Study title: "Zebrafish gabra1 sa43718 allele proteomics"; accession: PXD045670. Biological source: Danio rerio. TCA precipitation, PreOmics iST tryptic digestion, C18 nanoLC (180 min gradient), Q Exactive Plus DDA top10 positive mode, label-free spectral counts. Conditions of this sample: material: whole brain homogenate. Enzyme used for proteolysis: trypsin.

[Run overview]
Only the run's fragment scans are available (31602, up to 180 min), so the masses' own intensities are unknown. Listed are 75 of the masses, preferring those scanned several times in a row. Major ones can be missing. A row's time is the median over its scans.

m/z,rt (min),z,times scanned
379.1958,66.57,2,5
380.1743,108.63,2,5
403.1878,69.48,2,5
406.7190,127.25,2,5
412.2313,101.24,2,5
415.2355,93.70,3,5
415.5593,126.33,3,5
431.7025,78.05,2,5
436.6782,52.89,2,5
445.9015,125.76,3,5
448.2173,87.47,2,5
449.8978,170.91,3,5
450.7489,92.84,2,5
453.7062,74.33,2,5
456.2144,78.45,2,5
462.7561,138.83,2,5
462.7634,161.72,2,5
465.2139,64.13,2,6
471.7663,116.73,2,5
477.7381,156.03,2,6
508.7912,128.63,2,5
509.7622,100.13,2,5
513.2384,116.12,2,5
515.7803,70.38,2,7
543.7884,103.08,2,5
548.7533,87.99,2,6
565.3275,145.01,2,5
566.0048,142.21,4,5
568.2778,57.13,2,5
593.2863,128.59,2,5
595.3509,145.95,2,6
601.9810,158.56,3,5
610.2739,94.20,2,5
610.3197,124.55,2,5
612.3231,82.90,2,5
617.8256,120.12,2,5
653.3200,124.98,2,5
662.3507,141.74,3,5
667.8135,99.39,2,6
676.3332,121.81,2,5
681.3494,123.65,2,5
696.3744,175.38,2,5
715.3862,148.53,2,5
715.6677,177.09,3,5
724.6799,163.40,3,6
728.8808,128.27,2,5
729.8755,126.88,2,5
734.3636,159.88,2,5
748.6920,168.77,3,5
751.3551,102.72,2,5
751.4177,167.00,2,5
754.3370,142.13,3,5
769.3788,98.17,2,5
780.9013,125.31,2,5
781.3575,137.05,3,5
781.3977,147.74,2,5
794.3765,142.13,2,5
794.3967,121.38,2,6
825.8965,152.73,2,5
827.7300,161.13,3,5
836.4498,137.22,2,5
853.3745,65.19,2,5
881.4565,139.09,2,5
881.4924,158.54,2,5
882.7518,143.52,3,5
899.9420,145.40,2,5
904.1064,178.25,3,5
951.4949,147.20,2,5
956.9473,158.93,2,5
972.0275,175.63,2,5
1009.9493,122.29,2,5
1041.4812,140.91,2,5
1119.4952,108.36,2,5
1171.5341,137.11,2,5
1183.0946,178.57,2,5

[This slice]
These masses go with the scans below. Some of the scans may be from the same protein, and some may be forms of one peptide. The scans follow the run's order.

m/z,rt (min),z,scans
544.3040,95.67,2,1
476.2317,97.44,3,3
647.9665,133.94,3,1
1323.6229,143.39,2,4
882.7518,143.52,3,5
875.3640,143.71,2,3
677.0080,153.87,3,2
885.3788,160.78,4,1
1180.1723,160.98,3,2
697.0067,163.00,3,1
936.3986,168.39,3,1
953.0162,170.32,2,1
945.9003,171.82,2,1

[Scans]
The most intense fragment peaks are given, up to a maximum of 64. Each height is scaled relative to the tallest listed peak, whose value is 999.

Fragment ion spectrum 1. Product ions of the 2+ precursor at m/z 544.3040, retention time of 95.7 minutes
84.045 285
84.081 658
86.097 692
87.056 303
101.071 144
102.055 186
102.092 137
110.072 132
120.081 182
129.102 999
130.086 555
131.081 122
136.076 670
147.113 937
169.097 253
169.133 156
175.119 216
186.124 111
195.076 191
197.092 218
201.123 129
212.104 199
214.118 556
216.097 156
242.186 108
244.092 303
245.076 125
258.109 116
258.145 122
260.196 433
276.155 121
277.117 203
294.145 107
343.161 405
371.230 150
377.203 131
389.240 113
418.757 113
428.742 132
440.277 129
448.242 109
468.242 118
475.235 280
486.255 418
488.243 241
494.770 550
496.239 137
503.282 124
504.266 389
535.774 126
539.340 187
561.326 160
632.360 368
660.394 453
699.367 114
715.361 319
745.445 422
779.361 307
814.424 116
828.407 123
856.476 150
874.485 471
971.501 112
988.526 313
Plausible peptides:
#1 VNELKDELK [99%]
From: Heterogeneous nuclear ribonucleoprotein U (hnrnpub, Q5RHQ7)
Explained peaks:
m/z 84.045: E-H2O immonium
m/z 84.081: K-NH3 immonium
m/z 86.097: L/I immonium
m/z 87.056: N immonium
m/z 102.055: E immonium
m/z 129.102: y1-H2O
m/z 130.086: y1-NH3
m/z 147.113: y1
m/z 186.124: a2
m/z 197.092: b2-NH3
m/z 214.118: b2
m/z 216.097: internal NE-CO
m/z 242.186: y2-H2O
m/z 244.092: internal NE
m/z 245.076: internal DE
m/z 260.196: y2
m/z 343.161: b3
m/z 371.230: y3-H2O
m/z 389.240: y3
m/z 428.742: y7-H2O^2+
m/z 486.255: y4-H2O
m/z 494.770: y8^2+
m/z 504.266: y4
m/z 632.360: y5
m/z 699.367: b6
m/z 745.445: y6
m/z 828.407: b7
m/z 856.476: y7-H2O
m/z 874.485: y7
m/z 971.501: y8-NH3
m/z 988.526: y8

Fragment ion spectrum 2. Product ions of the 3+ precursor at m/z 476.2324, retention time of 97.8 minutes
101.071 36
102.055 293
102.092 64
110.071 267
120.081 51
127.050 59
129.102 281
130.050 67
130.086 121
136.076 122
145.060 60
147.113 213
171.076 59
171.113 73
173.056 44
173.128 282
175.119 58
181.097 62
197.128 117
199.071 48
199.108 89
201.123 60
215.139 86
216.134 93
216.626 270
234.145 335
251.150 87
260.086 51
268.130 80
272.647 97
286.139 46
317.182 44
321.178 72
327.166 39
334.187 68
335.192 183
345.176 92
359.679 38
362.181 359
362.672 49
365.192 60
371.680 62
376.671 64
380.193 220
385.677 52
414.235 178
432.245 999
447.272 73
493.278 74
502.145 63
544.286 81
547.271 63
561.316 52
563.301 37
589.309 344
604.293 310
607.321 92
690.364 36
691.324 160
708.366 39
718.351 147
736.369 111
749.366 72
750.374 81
Plausible peptides:
#1 EIHLNESGDPTSK [99%]
From: a variant or close relative of Myeloid leukemia-associated SET translocation protein (setb, Q6TGU0)
Explained peaks:
m/z 102.055: a1
m/z 110.071: H immonium
m/z 127.050: internal SG-H2O
m/z 129.102: y1-H2O
m/z 130.086: y1-NH3
m/z 145.060: internal SG
m/z 147.113: y1
m/z 171.113: internal PT-CO
m/z 173.056: internal GD
m/z 181.097: internal PT-H2O
m/z 199.108: internal PT
m/z 215.139: a2
m/z 216.134: y2-H2O
m/z 216.626: y4^2+
m/z 234.145: y2
m/z 251.150: internal IH
m/z 260.086: internal SGD
m/z 268.130: internal PTS-H2O
m/z 286.139: internal PTS
m/z 317.182: y3-H2O
m/z 335.192: y3
m/z 359.679: b6-H2O^2+
m/z 362.181: b3-H2O
m/z 365.192: internal HLN
m/z 380.193: b3
m/z 414.235: y4-H2O
m/z 432.245: y4
m/z 493.278: b4
m/z 547.271: y5
m/z 589.309: b5-H2O
m/z 604.293: y6
m/z 607.321: b5
m/z 691.324: y7
m/z 718.351: b6-H2O

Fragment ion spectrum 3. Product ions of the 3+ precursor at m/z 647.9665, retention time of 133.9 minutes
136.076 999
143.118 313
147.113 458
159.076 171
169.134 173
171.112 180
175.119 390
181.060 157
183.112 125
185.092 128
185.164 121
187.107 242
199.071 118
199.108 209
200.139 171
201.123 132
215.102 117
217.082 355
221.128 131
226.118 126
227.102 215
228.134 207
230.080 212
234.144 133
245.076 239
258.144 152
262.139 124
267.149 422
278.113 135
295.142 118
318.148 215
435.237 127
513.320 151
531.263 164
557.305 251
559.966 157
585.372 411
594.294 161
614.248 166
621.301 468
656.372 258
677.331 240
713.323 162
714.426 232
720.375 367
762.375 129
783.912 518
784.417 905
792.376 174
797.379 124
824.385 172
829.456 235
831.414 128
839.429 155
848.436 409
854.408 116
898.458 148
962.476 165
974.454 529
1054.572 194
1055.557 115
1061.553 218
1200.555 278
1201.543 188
Plausible peptides:
#1 FFEEVNDPM[Oxidation]KNDALEK [60%]
From: Very long-chain specific acyl-CoA dehydrogenase, mitochondrial (acadvl, A0AB32TU96), if the peptide is right
Explained peaks:
m/z 147.113: y1
m/z 258.144: y2-H2O
m/z 267.149: a2
m/z 295.142: b2
m/z 531.263: y9^2+
m/z 792.376: y14-CH4SO^2+
m/z 824.385: y14^2+
Further peaks fit a co-eluting peptide: LGM[Oxidation]LYM[Oxidation]PEPDTHYVDK, 3+, precursor 647.63. Ions: b2 171.112, y2 262.139, b3 318.148, b5 594.294, y6 762.375, y8 974.454, y10 1200.555

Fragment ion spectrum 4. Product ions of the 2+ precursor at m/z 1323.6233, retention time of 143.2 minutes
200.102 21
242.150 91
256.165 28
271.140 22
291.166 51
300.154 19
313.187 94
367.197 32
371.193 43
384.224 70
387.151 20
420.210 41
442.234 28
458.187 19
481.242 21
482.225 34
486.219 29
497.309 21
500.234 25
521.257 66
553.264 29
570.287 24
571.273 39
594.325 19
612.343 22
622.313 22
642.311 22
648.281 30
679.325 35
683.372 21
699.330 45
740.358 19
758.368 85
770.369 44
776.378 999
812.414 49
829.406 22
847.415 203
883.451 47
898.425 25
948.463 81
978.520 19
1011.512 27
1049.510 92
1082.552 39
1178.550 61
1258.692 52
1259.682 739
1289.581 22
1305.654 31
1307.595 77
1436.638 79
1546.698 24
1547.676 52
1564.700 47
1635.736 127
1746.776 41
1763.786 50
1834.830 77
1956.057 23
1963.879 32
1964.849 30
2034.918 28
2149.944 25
Plausible peptides:
#1 LQAALDAEAQAQEEETTAPGTTEGSK [99%]
From: Heterogeneous nuclear ribonucleoprotein U (hnrnpub, Q5RHQ7)
Explained peaks:
m/z 200.102: internal QA
m/z 242.150: b2
m/z 256.165: internal AAL
m/z 271.140: internal QAA
m/z 291.166: y3
m/z 300.154: internal ALD
m/z 313.187: b3
m/z 367.197: b4-NH3
m/z 371.193: internal AALD
m/z 384.224: b4
m/z 387.151: internal QEE
m/z 420.210: y4
m/z 458.187: internal AQEE
m/z 486.219: internal PGTTE
m/z 497.309: b5
m/z 521.257: y5
m/z 594.325: b6-H2O
m/z 679.325: y7
m/z 683.372: b7
m/z 758.368: y8-H2O
m/z 776.378: y8
m/z 812.414: b8
m/z 829.406: y9-H2O
m/z 847.415: y9
m/z 883.451: b9
m/z 948.463: y10
m/z 1011.512: b10
m/z 1049.510: y11
m/z 1082.552: b11
m/z 1178.550: y12
m/z 1289.581: y13-H2O
m/z 1307.595: y13
m/z 1436.638: y14
m/z 1546.698: y15-H2O
m/z 1547.676: y15-NH3
m/z 1564.700: y15
m/z 1635.736: y16
m/z 1746.776: y17-NH3
m/z 1763.786: y17
m/z 1834.830: y18
m/z 1963.879: y19
m/z 2034.918: y20
m/z 2149.944: y21

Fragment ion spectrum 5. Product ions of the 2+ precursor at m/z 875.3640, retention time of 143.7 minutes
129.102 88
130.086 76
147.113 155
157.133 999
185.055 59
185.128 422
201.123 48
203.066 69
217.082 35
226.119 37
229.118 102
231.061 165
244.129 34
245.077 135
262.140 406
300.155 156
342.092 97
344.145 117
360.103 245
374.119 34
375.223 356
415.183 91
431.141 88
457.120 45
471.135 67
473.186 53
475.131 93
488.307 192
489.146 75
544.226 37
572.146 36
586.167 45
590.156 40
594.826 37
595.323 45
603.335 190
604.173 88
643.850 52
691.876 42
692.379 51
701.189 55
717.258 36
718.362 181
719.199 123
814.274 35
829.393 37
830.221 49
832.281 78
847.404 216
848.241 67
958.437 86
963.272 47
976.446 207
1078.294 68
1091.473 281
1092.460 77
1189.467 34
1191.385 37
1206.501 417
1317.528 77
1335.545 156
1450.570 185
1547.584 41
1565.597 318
Plausible peptides:
#1 ALDDEDDEEDDIIDK [99%]
From: Heterogeneous nuclear ribonucleoprotein U (hnrnpub, Q5RHQ7)
Explained peaks:
m/z 129.102: y1-H2O
m/z 130.086: y1-NH3
m/z 147.113: y1
m/z 157.133: a2
m/z 185.128: b2
m/z 201.123: internal LD-CO
m/z 203.066: internal DD-CO
m/z 217.082: internal DE-CO
m/z 229.118: internal LD
m/z 231.061: internal DD
m/z 244.129: y2-H2O
m/z 245.077: internal DE
m/z 262.140: y2
m/z 300.155: b3
m/z 342.092: internal DDE-H2O
m/z 344.145: internal LDD
m/z 360.103: internal DDE
m/z 374.119: internal DEE
m/z 375.223: y3
m/z 415.183: b4
m/z 473.186: internal LDDE
m/z 475.131: internal DDED
m/z 488.307: y4
m/z 489.146: internal EDDE
m/z 544.226: b5
m/z 603.335: y5
m/z 718.362: y6
m/z 829.393: y7-H2O
m/z 847.404: y7
m/z 958.437: y8-H2O
m/z 976.446: y8
m/z 1091.473: y9
m/z 1189.467: y10-NH3
m/z 1206.501: y10
m/z 1317.528: y11-H2O
m/z 1335.545: y11
m/z 1450.570: y12
m/z 1547.584: y13-H2O
m/z 1565.597: y13

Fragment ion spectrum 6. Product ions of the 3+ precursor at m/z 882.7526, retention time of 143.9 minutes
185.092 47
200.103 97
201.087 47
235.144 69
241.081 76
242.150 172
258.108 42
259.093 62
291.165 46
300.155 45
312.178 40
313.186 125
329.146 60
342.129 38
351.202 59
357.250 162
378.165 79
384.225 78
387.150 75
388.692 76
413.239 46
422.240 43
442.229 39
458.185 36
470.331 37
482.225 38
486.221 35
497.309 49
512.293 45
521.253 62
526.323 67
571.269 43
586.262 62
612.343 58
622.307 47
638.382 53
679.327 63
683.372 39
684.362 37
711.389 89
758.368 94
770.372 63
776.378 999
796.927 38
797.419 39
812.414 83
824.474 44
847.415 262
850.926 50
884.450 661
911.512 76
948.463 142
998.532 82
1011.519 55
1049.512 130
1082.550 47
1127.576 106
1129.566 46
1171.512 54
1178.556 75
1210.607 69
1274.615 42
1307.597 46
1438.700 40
Same neutral mass as scan 4, at another charge. Recurring here: that scan's y5, y7, y8, y9, y10, y11, y12 and y13.
Plausible peptides:
#1 LQAALDAEAQAQEEETTAPGTTEGSK [99%]
From: Heterogeneous nuclear ribonucleoprotein U (hnrnpub, Q5RHQ7)
Explained peaks:
m/z 200.103: internal QA
m/z 201.087: internal AE
m/z 241.081: internal EE-H2O
m/z 242.150: b2
m/z 258.108: internal QE
m/z 259.093: internal EE
m/z 291.165: y3
m/z 300.155: internal ALD
m/z 313.186: b3
m/z 329.146: internal EAQ
m/z 384.225: b4
m/z 387.150: internal QEE
m/z 388.692: y8^2+
m/z 458.185: internal AQEE
m/z 486.221: internal PGTTE
m/z 497.309: b5
m/z 521.253: y5
m/z 612.343: b6
m/z 622.307: y6
m/z 679.327: y7
m/z 683.372: b7
m/z 758.368: y8-H2O
m/z 776.378: y8
m/z 812.414: b8
m/z 847.415: y9
m/z 948.463: y10
m/z 1011.519: b10
m/z 1049.512: y11
m/z 1082.550: b11
m/z 1178.556: y12
m/z 1210.607: b12
m/z 1307.597: y13

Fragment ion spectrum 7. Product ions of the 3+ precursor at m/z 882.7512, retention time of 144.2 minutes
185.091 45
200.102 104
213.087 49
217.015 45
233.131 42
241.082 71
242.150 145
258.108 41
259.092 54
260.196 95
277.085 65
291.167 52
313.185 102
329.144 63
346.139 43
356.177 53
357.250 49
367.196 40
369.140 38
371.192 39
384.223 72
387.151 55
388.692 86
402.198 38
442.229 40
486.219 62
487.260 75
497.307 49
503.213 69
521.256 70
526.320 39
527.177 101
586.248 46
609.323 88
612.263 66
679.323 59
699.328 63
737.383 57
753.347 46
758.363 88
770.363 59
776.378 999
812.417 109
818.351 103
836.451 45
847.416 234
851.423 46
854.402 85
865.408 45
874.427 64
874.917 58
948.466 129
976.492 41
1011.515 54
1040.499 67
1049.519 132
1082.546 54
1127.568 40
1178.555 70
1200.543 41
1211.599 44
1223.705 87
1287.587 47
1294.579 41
Same neutral mass as scan 4, in a different charge state. The peaks in common include that scan's y3, y5, y7, y8, y9, y10, y11 and y12.
Plausible peptides:
#1 LQAALDAEAQAQEEETTAPGTTEGSK [99%]
From: Heterogeneous nuclear ribonucleoprotein U (hnrnpub, Q5RHQ7)
Explained peaks:
m/z 200.102: internal QA
m/z 241.082: internal EE-H2O
m/z 242.150: b2
m/z 258.108: internal QE
m/z 259.092: internal EE
m/z 291.167: y3
m/z 313.185: b3
m/z 329.144: internal EAQ
m/z 367.196: b4-NH3
m/z 369.140: internal QEE-H2O
m/z 371.192: internal AALD
m/z 384.223: b4
m/z 387.151: internal QEE
m/z 388.692: y8^2+
m/z 402.198: y4-H2O
m/z 486.219: internal PGTTE
m/z 497.307: b5
m/z 521.256: y5
m/z 679.323: y7
m/z 758.363: y8-H2O
m/z 776.378: y8
m/z 812.417: b8
m/z 847.416: y9
m/z 948.466: y10
m/z 1011.515: b10
m/z 1049.519: y11
m/z 1082.546: b11
m/z 1178.555: y12

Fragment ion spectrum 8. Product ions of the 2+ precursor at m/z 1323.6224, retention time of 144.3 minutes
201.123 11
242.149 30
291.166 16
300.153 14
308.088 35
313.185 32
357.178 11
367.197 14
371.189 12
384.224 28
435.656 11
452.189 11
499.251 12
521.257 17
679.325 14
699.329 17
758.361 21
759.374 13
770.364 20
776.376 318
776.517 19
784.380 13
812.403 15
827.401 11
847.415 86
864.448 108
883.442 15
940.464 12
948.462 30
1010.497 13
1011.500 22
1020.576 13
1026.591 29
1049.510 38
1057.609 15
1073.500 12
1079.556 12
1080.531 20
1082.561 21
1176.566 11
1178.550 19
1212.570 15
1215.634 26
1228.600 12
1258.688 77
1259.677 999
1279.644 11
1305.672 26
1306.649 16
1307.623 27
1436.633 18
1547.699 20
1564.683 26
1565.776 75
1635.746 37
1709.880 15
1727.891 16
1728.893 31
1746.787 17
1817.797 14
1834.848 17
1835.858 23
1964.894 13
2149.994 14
Same neutral mass as scan 7, at another charge and at about the same time. Shared peaks include scan 7's y3, y5, y7, y8, y9, y10, y11 and y12.
Plausible peptides:
#1 LQAALDAEAQAQEEETTAPGTTEGSK [99%]
From: Heterogeneous nuclear ribonucleoprotein U (hnrnpub, Q5RHQ7)
Explained peaks:
m/z 242.149: b2
m/z 291.166: y3
m/z 300.153: internal ALD
m/z 313.185: b3
m/z 357.178: internal PGTT
m/z 367.197: b4-NH3
m/z 371.189: internal AALD
m/z 384.224: b4
m/z 521.257: y5
m/z 679.325: y7
m/z 758.361: y8-H2O
m/z 776.376: y8
m/z 812.403: b8
m/z 847.415: y9
m/z 883.442: b9
m/z 948.462: y10
m/z 1011.500: b10
m/z 1049.510: y11
m/z 1082.561: b11
m/z 1178.550: y12
m/z 1436.633: y14
m/z 1547.699: y15-NH3
m/z 1564.683: y15
m/z 1635.746: y16
m/z 1746.787: y17-NH3
m/z 1817.797: y18-NH3
m/z 1834.848: y18
m/z 1835.858: y18 isotope

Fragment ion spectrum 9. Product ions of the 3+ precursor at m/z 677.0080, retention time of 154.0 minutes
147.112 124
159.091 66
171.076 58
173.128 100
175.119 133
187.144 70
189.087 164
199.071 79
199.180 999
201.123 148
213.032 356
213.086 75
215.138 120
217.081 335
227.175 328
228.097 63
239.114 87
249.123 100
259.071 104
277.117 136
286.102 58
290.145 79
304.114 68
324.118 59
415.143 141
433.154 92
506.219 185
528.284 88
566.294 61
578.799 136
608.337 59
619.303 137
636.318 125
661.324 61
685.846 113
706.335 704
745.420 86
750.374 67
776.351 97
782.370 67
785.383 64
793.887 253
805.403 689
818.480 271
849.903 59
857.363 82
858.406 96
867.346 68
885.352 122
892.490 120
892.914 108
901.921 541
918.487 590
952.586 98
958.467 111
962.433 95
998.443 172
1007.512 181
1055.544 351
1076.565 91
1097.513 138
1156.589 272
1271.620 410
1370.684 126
Plausible peptides:
#1 ILSESEVDTHLVSLSERD [99%]
From: a variant or close relative of Proteasome subunit alpha type (psma6a, Q7SXN6)
Explained peaks:
m/z 173.128: internal LS-CO
m/z 189.087: internal SE-CO
m/z 199.071: internal SE-H2O
m/z 199.180: a2
m/z 201.123: internal LS
m/z 217.081: internal SE
m/z 227.175: b2
m/z 239.114: internal TH
m/z 286.102: internal SES-H2O
m/z 290.145: y2
m/z 304.114: internal SES
m/z 433.154: internal SESE
m/z 506.219: y4
m/z 578.799: y10^2+
m/z 619.303: y5
m/z 636.318: y11^2+
m/z 685.846: y12^2+
m/z 706.335: y6
m/z 750.374: y13^2+
m/z 793.887: y14^2+
m/z 805.403: y7
m/z 858.406: y15^2+
m/z 892.914: y16-H2O^2+
m/z 901.921: y16^2+
m/z 918.487: y8
m/z 958.467: y17^2+
m/z 1055.544: y9
m/z 1156.589: y10
m/z 1271.620: y11
m/z 1370.684: y12

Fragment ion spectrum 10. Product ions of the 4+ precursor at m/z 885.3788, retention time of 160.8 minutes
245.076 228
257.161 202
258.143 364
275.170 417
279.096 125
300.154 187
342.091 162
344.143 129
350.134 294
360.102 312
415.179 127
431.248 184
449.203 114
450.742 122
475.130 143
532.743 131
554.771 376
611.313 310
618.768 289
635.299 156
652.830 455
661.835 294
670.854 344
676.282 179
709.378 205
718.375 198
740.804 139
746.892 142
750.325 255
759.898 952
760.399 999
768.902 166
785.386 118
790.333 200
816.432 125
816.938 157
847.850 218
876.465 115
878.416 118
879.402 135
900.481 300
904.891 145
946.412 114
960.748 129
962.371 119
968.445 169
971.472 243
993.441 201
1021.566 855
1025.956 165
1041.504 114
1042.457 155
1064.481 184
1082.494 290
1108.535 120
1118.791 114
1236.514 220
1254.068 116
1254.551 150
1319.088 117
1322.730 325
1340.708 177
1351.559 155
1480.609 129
Plausible peptides:
#1 ALDDEDDEEDDIIDKIDVEDGDADKDSSADQK [99%]
From: Heterogeneous nuclear ribonucleoprotein U (hnrnpub, Q5RHQ7)
Explained peaks:
m/z 257.161: y2-H2O
m/z 258.143: y2-NH3
m/z 275.170: y2
m/z 300.154: b3
m/z 342.091: internal DDE-H2O
m/z 344.143: internal LDD
m/z 360.102: internal DDE
m/z 415.179: b4
m/z 475.130: internal DDED
m/z 532.743: y10^2+
m/z 618.768: y12^2+
m/z 635.299: y6
m/z 676.282: y13^2+
m/z 740.804: y14^2+
m/z 750.325: y7
m/z 790.333: y15^2+
m/z 847.850: y16^2+
m/z 878.416: y8
m/z 879.402: y24^3+
m/z 960.748: y26^3+
m/z 968.445: y18^2+
m/z 993.441: y9
m/z 1025.956: y19^2+
m/z 1064.481: y10
m/z 1082.494: y20^2+
m/z 1118.791: y30^3+
m/z 1236.514: y12
m/z 1254.068: y23^2+
m/z 1351.559: y13
m/z 1480.609: y14

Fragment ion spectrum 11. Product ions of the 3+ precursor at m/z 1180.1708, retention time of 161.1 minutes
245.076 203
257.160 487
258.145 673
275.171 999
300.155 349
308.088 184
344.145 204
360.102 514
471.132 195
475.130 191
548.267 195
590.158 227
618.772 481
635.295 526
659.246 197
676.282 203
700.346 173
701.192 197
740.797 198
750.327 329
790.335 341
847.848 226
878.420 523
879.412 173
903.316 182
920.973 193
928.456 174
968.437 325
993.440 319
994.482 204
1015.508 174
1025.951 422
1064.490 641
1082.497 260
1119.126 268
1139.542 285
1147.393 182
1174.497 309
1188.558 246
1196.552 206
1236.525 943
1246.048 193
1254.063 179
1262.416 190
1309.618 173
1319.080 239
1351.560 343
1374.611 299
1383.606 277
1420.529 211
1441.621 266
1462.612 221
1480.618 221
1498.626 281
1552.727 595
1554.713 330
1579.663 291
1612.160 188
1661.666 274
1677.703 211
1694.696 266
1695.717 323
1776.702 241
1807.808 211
The same neutral mass as scan 10, at another charge and at about the same time. The peaks in common include scan 10's y14, y14^2+, y15^2+, y16^2+, y18^2+, y19^2+, y20^2+ and y23^2+.
Plausible peptides:
#1 ALDDEDDEEDDIIDKIDVEDGDADKDSSADQK [99%]
From: Heterogeneous nuclear ribonucleoprotein U (hnrnpub, Q5RHQ7)
Explained peaks:
m/z 245.076: internal DE
m/z 257.160: y2-H2O
m/z 258.145: y2-NH3
m/z 275.171: y2
m/z 300.155: b3
m/z 344.145: internal LDD
m/z 360.102: internal DDE
m/z 475.130: internal DDED
m/z 548.267: y5
m/z 618.772: y12^2+
m/z 635.295: y6
m/z 659.246: b6
m/z 676.282: y13^2+
m/z 740.797: y14^2+
m/z 750.327: y7
m/z 790.335: y15^2+
m/z 847.848: y16^2+
m/z 878.420: y8
m/z 903.316: b8
m/z 968.437: y18^2+
m/z 993.440: y9
m/z 1025.951: y19^2+
m/z 1064.490: y10
m/z 1082.497: y20^2+
m/z 1147.393: b10
m/z 1174.497: parent-NH3^3+
m/z 1196.552: y22^2+
m/z 1236.525: y12
m/z 1254.063: y23^2+
m/z 1262.416: b11
m/z 1351.560: y13
m/z 1374.611: y25-NH3^2+
m/z 1462.612: y14-H2O
m/z 1480.618: y14
m/z 1579.663: y15
m/z 1677.703: y30^2+
m/z 1694.696: y16
m/z 1807.808: y17

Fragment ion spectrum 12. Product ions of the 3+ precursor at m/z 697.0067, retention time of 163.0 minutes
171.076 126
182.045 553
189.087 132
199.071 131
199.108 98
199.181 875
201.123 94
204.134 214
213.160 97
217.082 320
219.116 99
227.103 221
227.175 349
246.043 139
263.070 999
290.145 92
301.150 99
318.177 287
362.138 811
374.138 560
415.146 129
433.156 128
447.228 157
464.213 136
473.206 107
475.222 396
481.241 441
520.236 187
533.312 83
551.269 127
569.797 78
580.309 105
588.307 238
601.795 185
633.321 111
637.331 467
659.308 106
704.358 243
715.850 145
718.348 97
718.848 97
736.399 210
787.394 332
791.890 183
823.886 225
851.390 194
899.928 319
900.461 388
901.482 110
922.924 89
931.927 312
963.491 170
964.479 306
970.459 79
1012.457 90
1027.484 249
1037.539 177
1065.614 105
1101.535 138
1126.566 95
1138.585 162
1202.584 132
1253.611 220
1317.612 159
Plausible peptides:
#1 ILSESEIDTHLM[Oxidation]ALTERD [99%]
From: Proteasome subunit alpha type (psma6a, Q7SXN6)
Explained peaks:
m/z 199.181: a2
m/z 227.175: b2
m/z 290.145: y2
m/z 433.156: internal SESE
m/z 520.236: y4
m/z 551.269: y9^2+
m/z 569.797: y10-CH4SO^2+
m/z 601.795: y10^2+
m/z 633.321: y5
m/z 659.308: y11^2+
m/z 704.358: y6
m/z 715.850: y12^2+
m/z 787.394: y7-CH4SO
m/z 791.890: y14-CH4SO^2+
m/z 823.886: y14^2+
m/z 851.390: y7
m/z 899.928: y16-CH4SO^2+
m/z 922.924: y16-H2O^2+
m/z 931.927: y16^2+
m/z 964.479: y8
m/z 1037.539: y9-CH4SO
m/z 1101.535: y9
m/z 1138.585: y10-CH4SO
m/z 1202.584: y10
m/z 1253.611: y11-CH4SO
m/z 1317.612: y11

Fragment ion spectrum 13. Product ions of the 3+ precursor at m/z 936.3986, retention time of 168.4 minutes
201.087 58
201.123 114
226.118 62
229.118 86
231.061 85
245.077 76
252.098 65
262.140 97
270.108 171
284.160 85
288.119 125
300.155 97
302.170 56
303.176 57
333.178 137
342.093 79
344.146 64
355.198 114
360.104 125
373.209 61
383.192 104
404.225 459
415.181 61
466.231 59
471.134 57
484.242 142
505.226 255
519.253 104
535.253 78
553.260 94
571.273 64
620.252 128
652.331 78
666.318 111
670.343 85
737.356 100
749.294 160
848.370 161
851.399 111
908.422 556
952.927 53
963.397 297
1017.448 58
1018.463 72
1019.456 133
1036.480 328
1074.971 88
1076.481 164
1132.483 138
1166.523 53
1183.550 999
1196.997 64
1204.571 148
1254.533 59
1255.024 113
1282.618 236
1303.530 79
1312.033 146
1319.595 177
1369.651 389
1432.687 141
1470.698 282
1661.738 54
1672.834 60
Compared with scan 10, the neutral mass is about 731.31 Da lighter. Recurring here: that scan's b3 and b4. Moved by the same mass: scan 10's y10 to 333.178 (y3 here), y13 to 620.252 (y6 here), y14 to 749.294 (y7 here).
Plausible peptides:
#1 ALDDEDDEEDDIIDKIDVEDGDADK [99%]
From: Heterogeneous nuclear ribonucleoprotein U (hnrnpub, Q5RHQ7)
Explained peaks:
m/z 262.140: y2
m/z 300.155: b3
m/z 333.178: y3
m/z 342.093: internal DDE-H2O
m/z 344.146: internal LDD
m/z 360.104: internal DDE
m/z 415.181: b4
m/z 505.226: y5
m/z 620.252: y6
m/z 749.294: y7
m/z 848.370: y8
m/z 952.927: y17^2+
m/z 963.397: y9
m/z 1017.448: y18^2+
m/z 1074.971: y19^2+
m/z 1076.481: y10
m/z 1132.483: y20^2+
m/z 1196.997: y21^2+
m/z 1204.571: y11
m/z 1254.533: y22^2+
m/z 1303.530: y23-NH3^2+
m/z 1312.033: y23^2+
m/z 1319.595: y12
m/z 1432.687: y13
Further peaks fit a co-eluting peptide: EASLTSVFQGNAFDGTAR, 2+, precursor 935.95. Ions: b2 201.087, b3 288.119, y4 404.225, y5 519.253, y6 666.318, y7 737.356, y8 851.399, y9 908.422, y10 1036.480, y11 1183.550, y12 1282.618, y13 1369.651, y14 1470.698

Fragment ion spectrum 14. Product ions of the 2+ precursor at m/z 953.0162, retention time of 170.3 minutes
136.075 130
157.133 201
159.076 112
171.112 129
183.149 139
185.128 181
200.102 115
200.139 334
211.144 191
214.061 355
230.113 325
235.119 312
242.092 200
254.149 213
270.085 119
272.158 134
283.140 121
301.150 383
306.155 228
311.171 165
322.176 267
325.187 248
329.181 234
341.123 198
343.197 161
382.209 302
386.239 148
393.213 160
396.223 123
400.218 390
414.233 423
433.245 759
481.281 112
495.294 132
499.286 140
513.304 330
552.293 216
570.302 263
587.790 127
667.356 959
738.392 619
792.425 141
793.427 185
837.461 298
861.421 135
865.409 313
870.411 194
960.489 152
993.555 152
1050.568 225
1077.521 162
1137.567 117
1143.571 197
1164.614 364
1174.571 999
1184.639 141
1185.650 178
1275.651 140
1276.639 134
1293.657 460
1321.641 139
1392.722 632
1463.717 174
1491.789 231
Plausible peptides:
#1 AISAAVVENGGVVAPHPLGF [99%]
From: Very long-chain specific acyl-CoA dehydrogenase, mitochondrial (acadvl, A0AB32TU96)
Explained peaks:
m/z 157.133: a2
m/z 159.076: internal SA
m/z 171.112: internal AV
m/z 183.149: internal PL-CO
m/z 185.128: b2
m/z 211.144: internal PL
m/z 230.113: internal SAA
m/z 235.119: internal PH
m/z 254.149: b3-H2O
m/z 272.158: b3
m/z 306.155: internal APH
m/z 325.187: b4-H2O
m/z 329.181: internal SAAV
m/z 343.197: b4
m/z 386.239: a5
m/z 396.223: b5-H2O
m/z 414.233: b5
m/z 433.245: y4
m/z 495.294: b6-H2O
m/z 513.304: b6
m/z 570.302: y5
m/z 667.356: y6
m/z 738.392: y7
m/z 837.461: y8
m/z 993.555: y10
m/z 1050.568: y11
m/z 1164.614: y12
m/z 1275.651: y13-H2O
m/z 1276.639: y13-NH3
m/z 1293.657: y13
m/z 1392.722: y14
m/z 1491.789: y15

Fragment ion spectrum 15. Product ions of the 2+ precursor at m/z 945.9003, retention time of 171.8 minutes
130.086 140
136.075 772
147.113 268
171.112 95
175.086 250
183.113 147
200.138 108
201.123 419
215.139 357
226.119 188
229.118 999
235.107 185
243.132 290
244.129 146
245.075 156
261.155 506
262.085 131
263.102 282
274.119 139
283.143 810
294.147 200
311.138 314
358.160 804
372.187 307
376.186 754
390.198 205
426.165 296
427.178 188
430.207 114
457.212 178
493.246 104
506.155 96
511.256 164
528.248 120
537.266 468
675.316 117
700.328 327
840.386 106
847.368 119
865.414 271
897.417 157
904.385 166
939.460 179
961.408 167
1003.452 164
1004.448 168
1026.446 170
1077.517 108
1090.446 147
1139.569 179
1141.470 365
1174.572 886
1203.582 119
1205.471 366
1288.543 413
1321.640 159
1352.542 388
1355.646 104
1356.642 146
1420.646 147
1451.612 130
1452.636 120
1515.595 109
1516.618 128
Plausible peptides:
#1 IDFYFDENM[Oxidation]YFENK [99%]
From: a variant or close relative of Myeloid leukemia-associated SET translocation protein (setb, Q6TGU0)
Explained peaks:
m/z 130.086: y1-NH3
m/z 136.075: Y immonium
m/z 147.113: y1
m/z 201.123: a2
m/z 229.118: b2
m/z 244.129: y2-NH3
m/z 261.155: y2
m/z 372.187: y3-H2O
m/z 376.186: b3
m/z 390.198: y3
m/z 426.165: internal DFY
m/z 506.155: internal DENM[Oxidation]
m/z 537.266: y4
m/z 700.328: y5
m/z 847.368: y6
m/z 961.408: y7
m/z 1026.446: y8-CH4SO
m/z 1090.446: y8
m/z 1141.470: y9-CH4SO
m/z 1205.471: y9
m/z 1288.543: y10-CH4SO
m/z 1352.542: y10
m/z 1451.612: y11-CH4SO
m/z 1515.595: y11
Further peaks fit a co-eluting peptide: LEDLSESIVNDFAYM[Oxidation]K, 2+, precursor 945.45. Ions: b2 243.132, y2 294.147, b3 358.160, y3 457.212, y4 528.248, y5 675.316, y7 904.385, y8 1003.452

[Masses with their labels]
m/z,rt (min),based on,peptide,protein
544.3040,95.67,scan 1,VNELKDELK,hnrnpub
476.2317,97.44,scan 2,EIHLNESGDPTSK,a variant or close relative of setb
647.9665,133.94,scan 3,FFEEVNDPM[Oxidation]KNDALEK (uncertain),"acadvl, if the peptide is right"
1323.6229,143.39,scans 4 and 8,LQAALDAEAQAQEEETTAPGTTEGSK,hnrnpub
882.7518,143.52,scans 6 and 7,LQAALDAEAQAQEEETTAPGTTEGSK,hnrnpub
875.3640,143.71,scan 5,ALDDEDDEEDDIIDK,hnrnpub
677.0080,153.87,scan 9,ILSESEVDTHLVSLSERD,a variant or close relative of psma6a
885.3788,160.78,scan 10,ALDDEDDEEDDIIDKIDVEDGDADKDSSADQK,hnrnpub
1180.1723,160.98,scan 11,ALDDEDDEEDDIIDKIDVEDGDADKDSSADQK,hnrnpub
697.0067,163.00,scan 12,ILSESEIDTHLM[Oxidation]ALTERD,psma6a
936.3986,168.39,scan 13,ALDDEDDEEDDIIDKIDVEDGDADK,hnrnpub
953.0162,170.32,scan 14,AISAAVVENGGVVAPHPLGF,acadvl
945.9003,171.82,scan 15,IDFYFDENM[Oxidation]YFENK,a variant or close relative of setb

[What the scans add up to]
- Scans 1, 4, 5, 6, 7, 8, 10, 11 and 13: 5 peptides of Heterogeneous nuclear ribonucleoprotein U (hnrnpub, Q5RHQ7). These scans cover residues 11-19, 36-61 and 127-158 of its 796 residues.
- Scans 2 and 15: 2 peptides of Myeloid leukemia-associated SET translocation protein (setb, Q6TGU0) or of its close relatives.
- Scans 9 and 12: 2 peptides of Proteasome subunit alpha type (psma6a, Q7SXN6) or of its close relatives.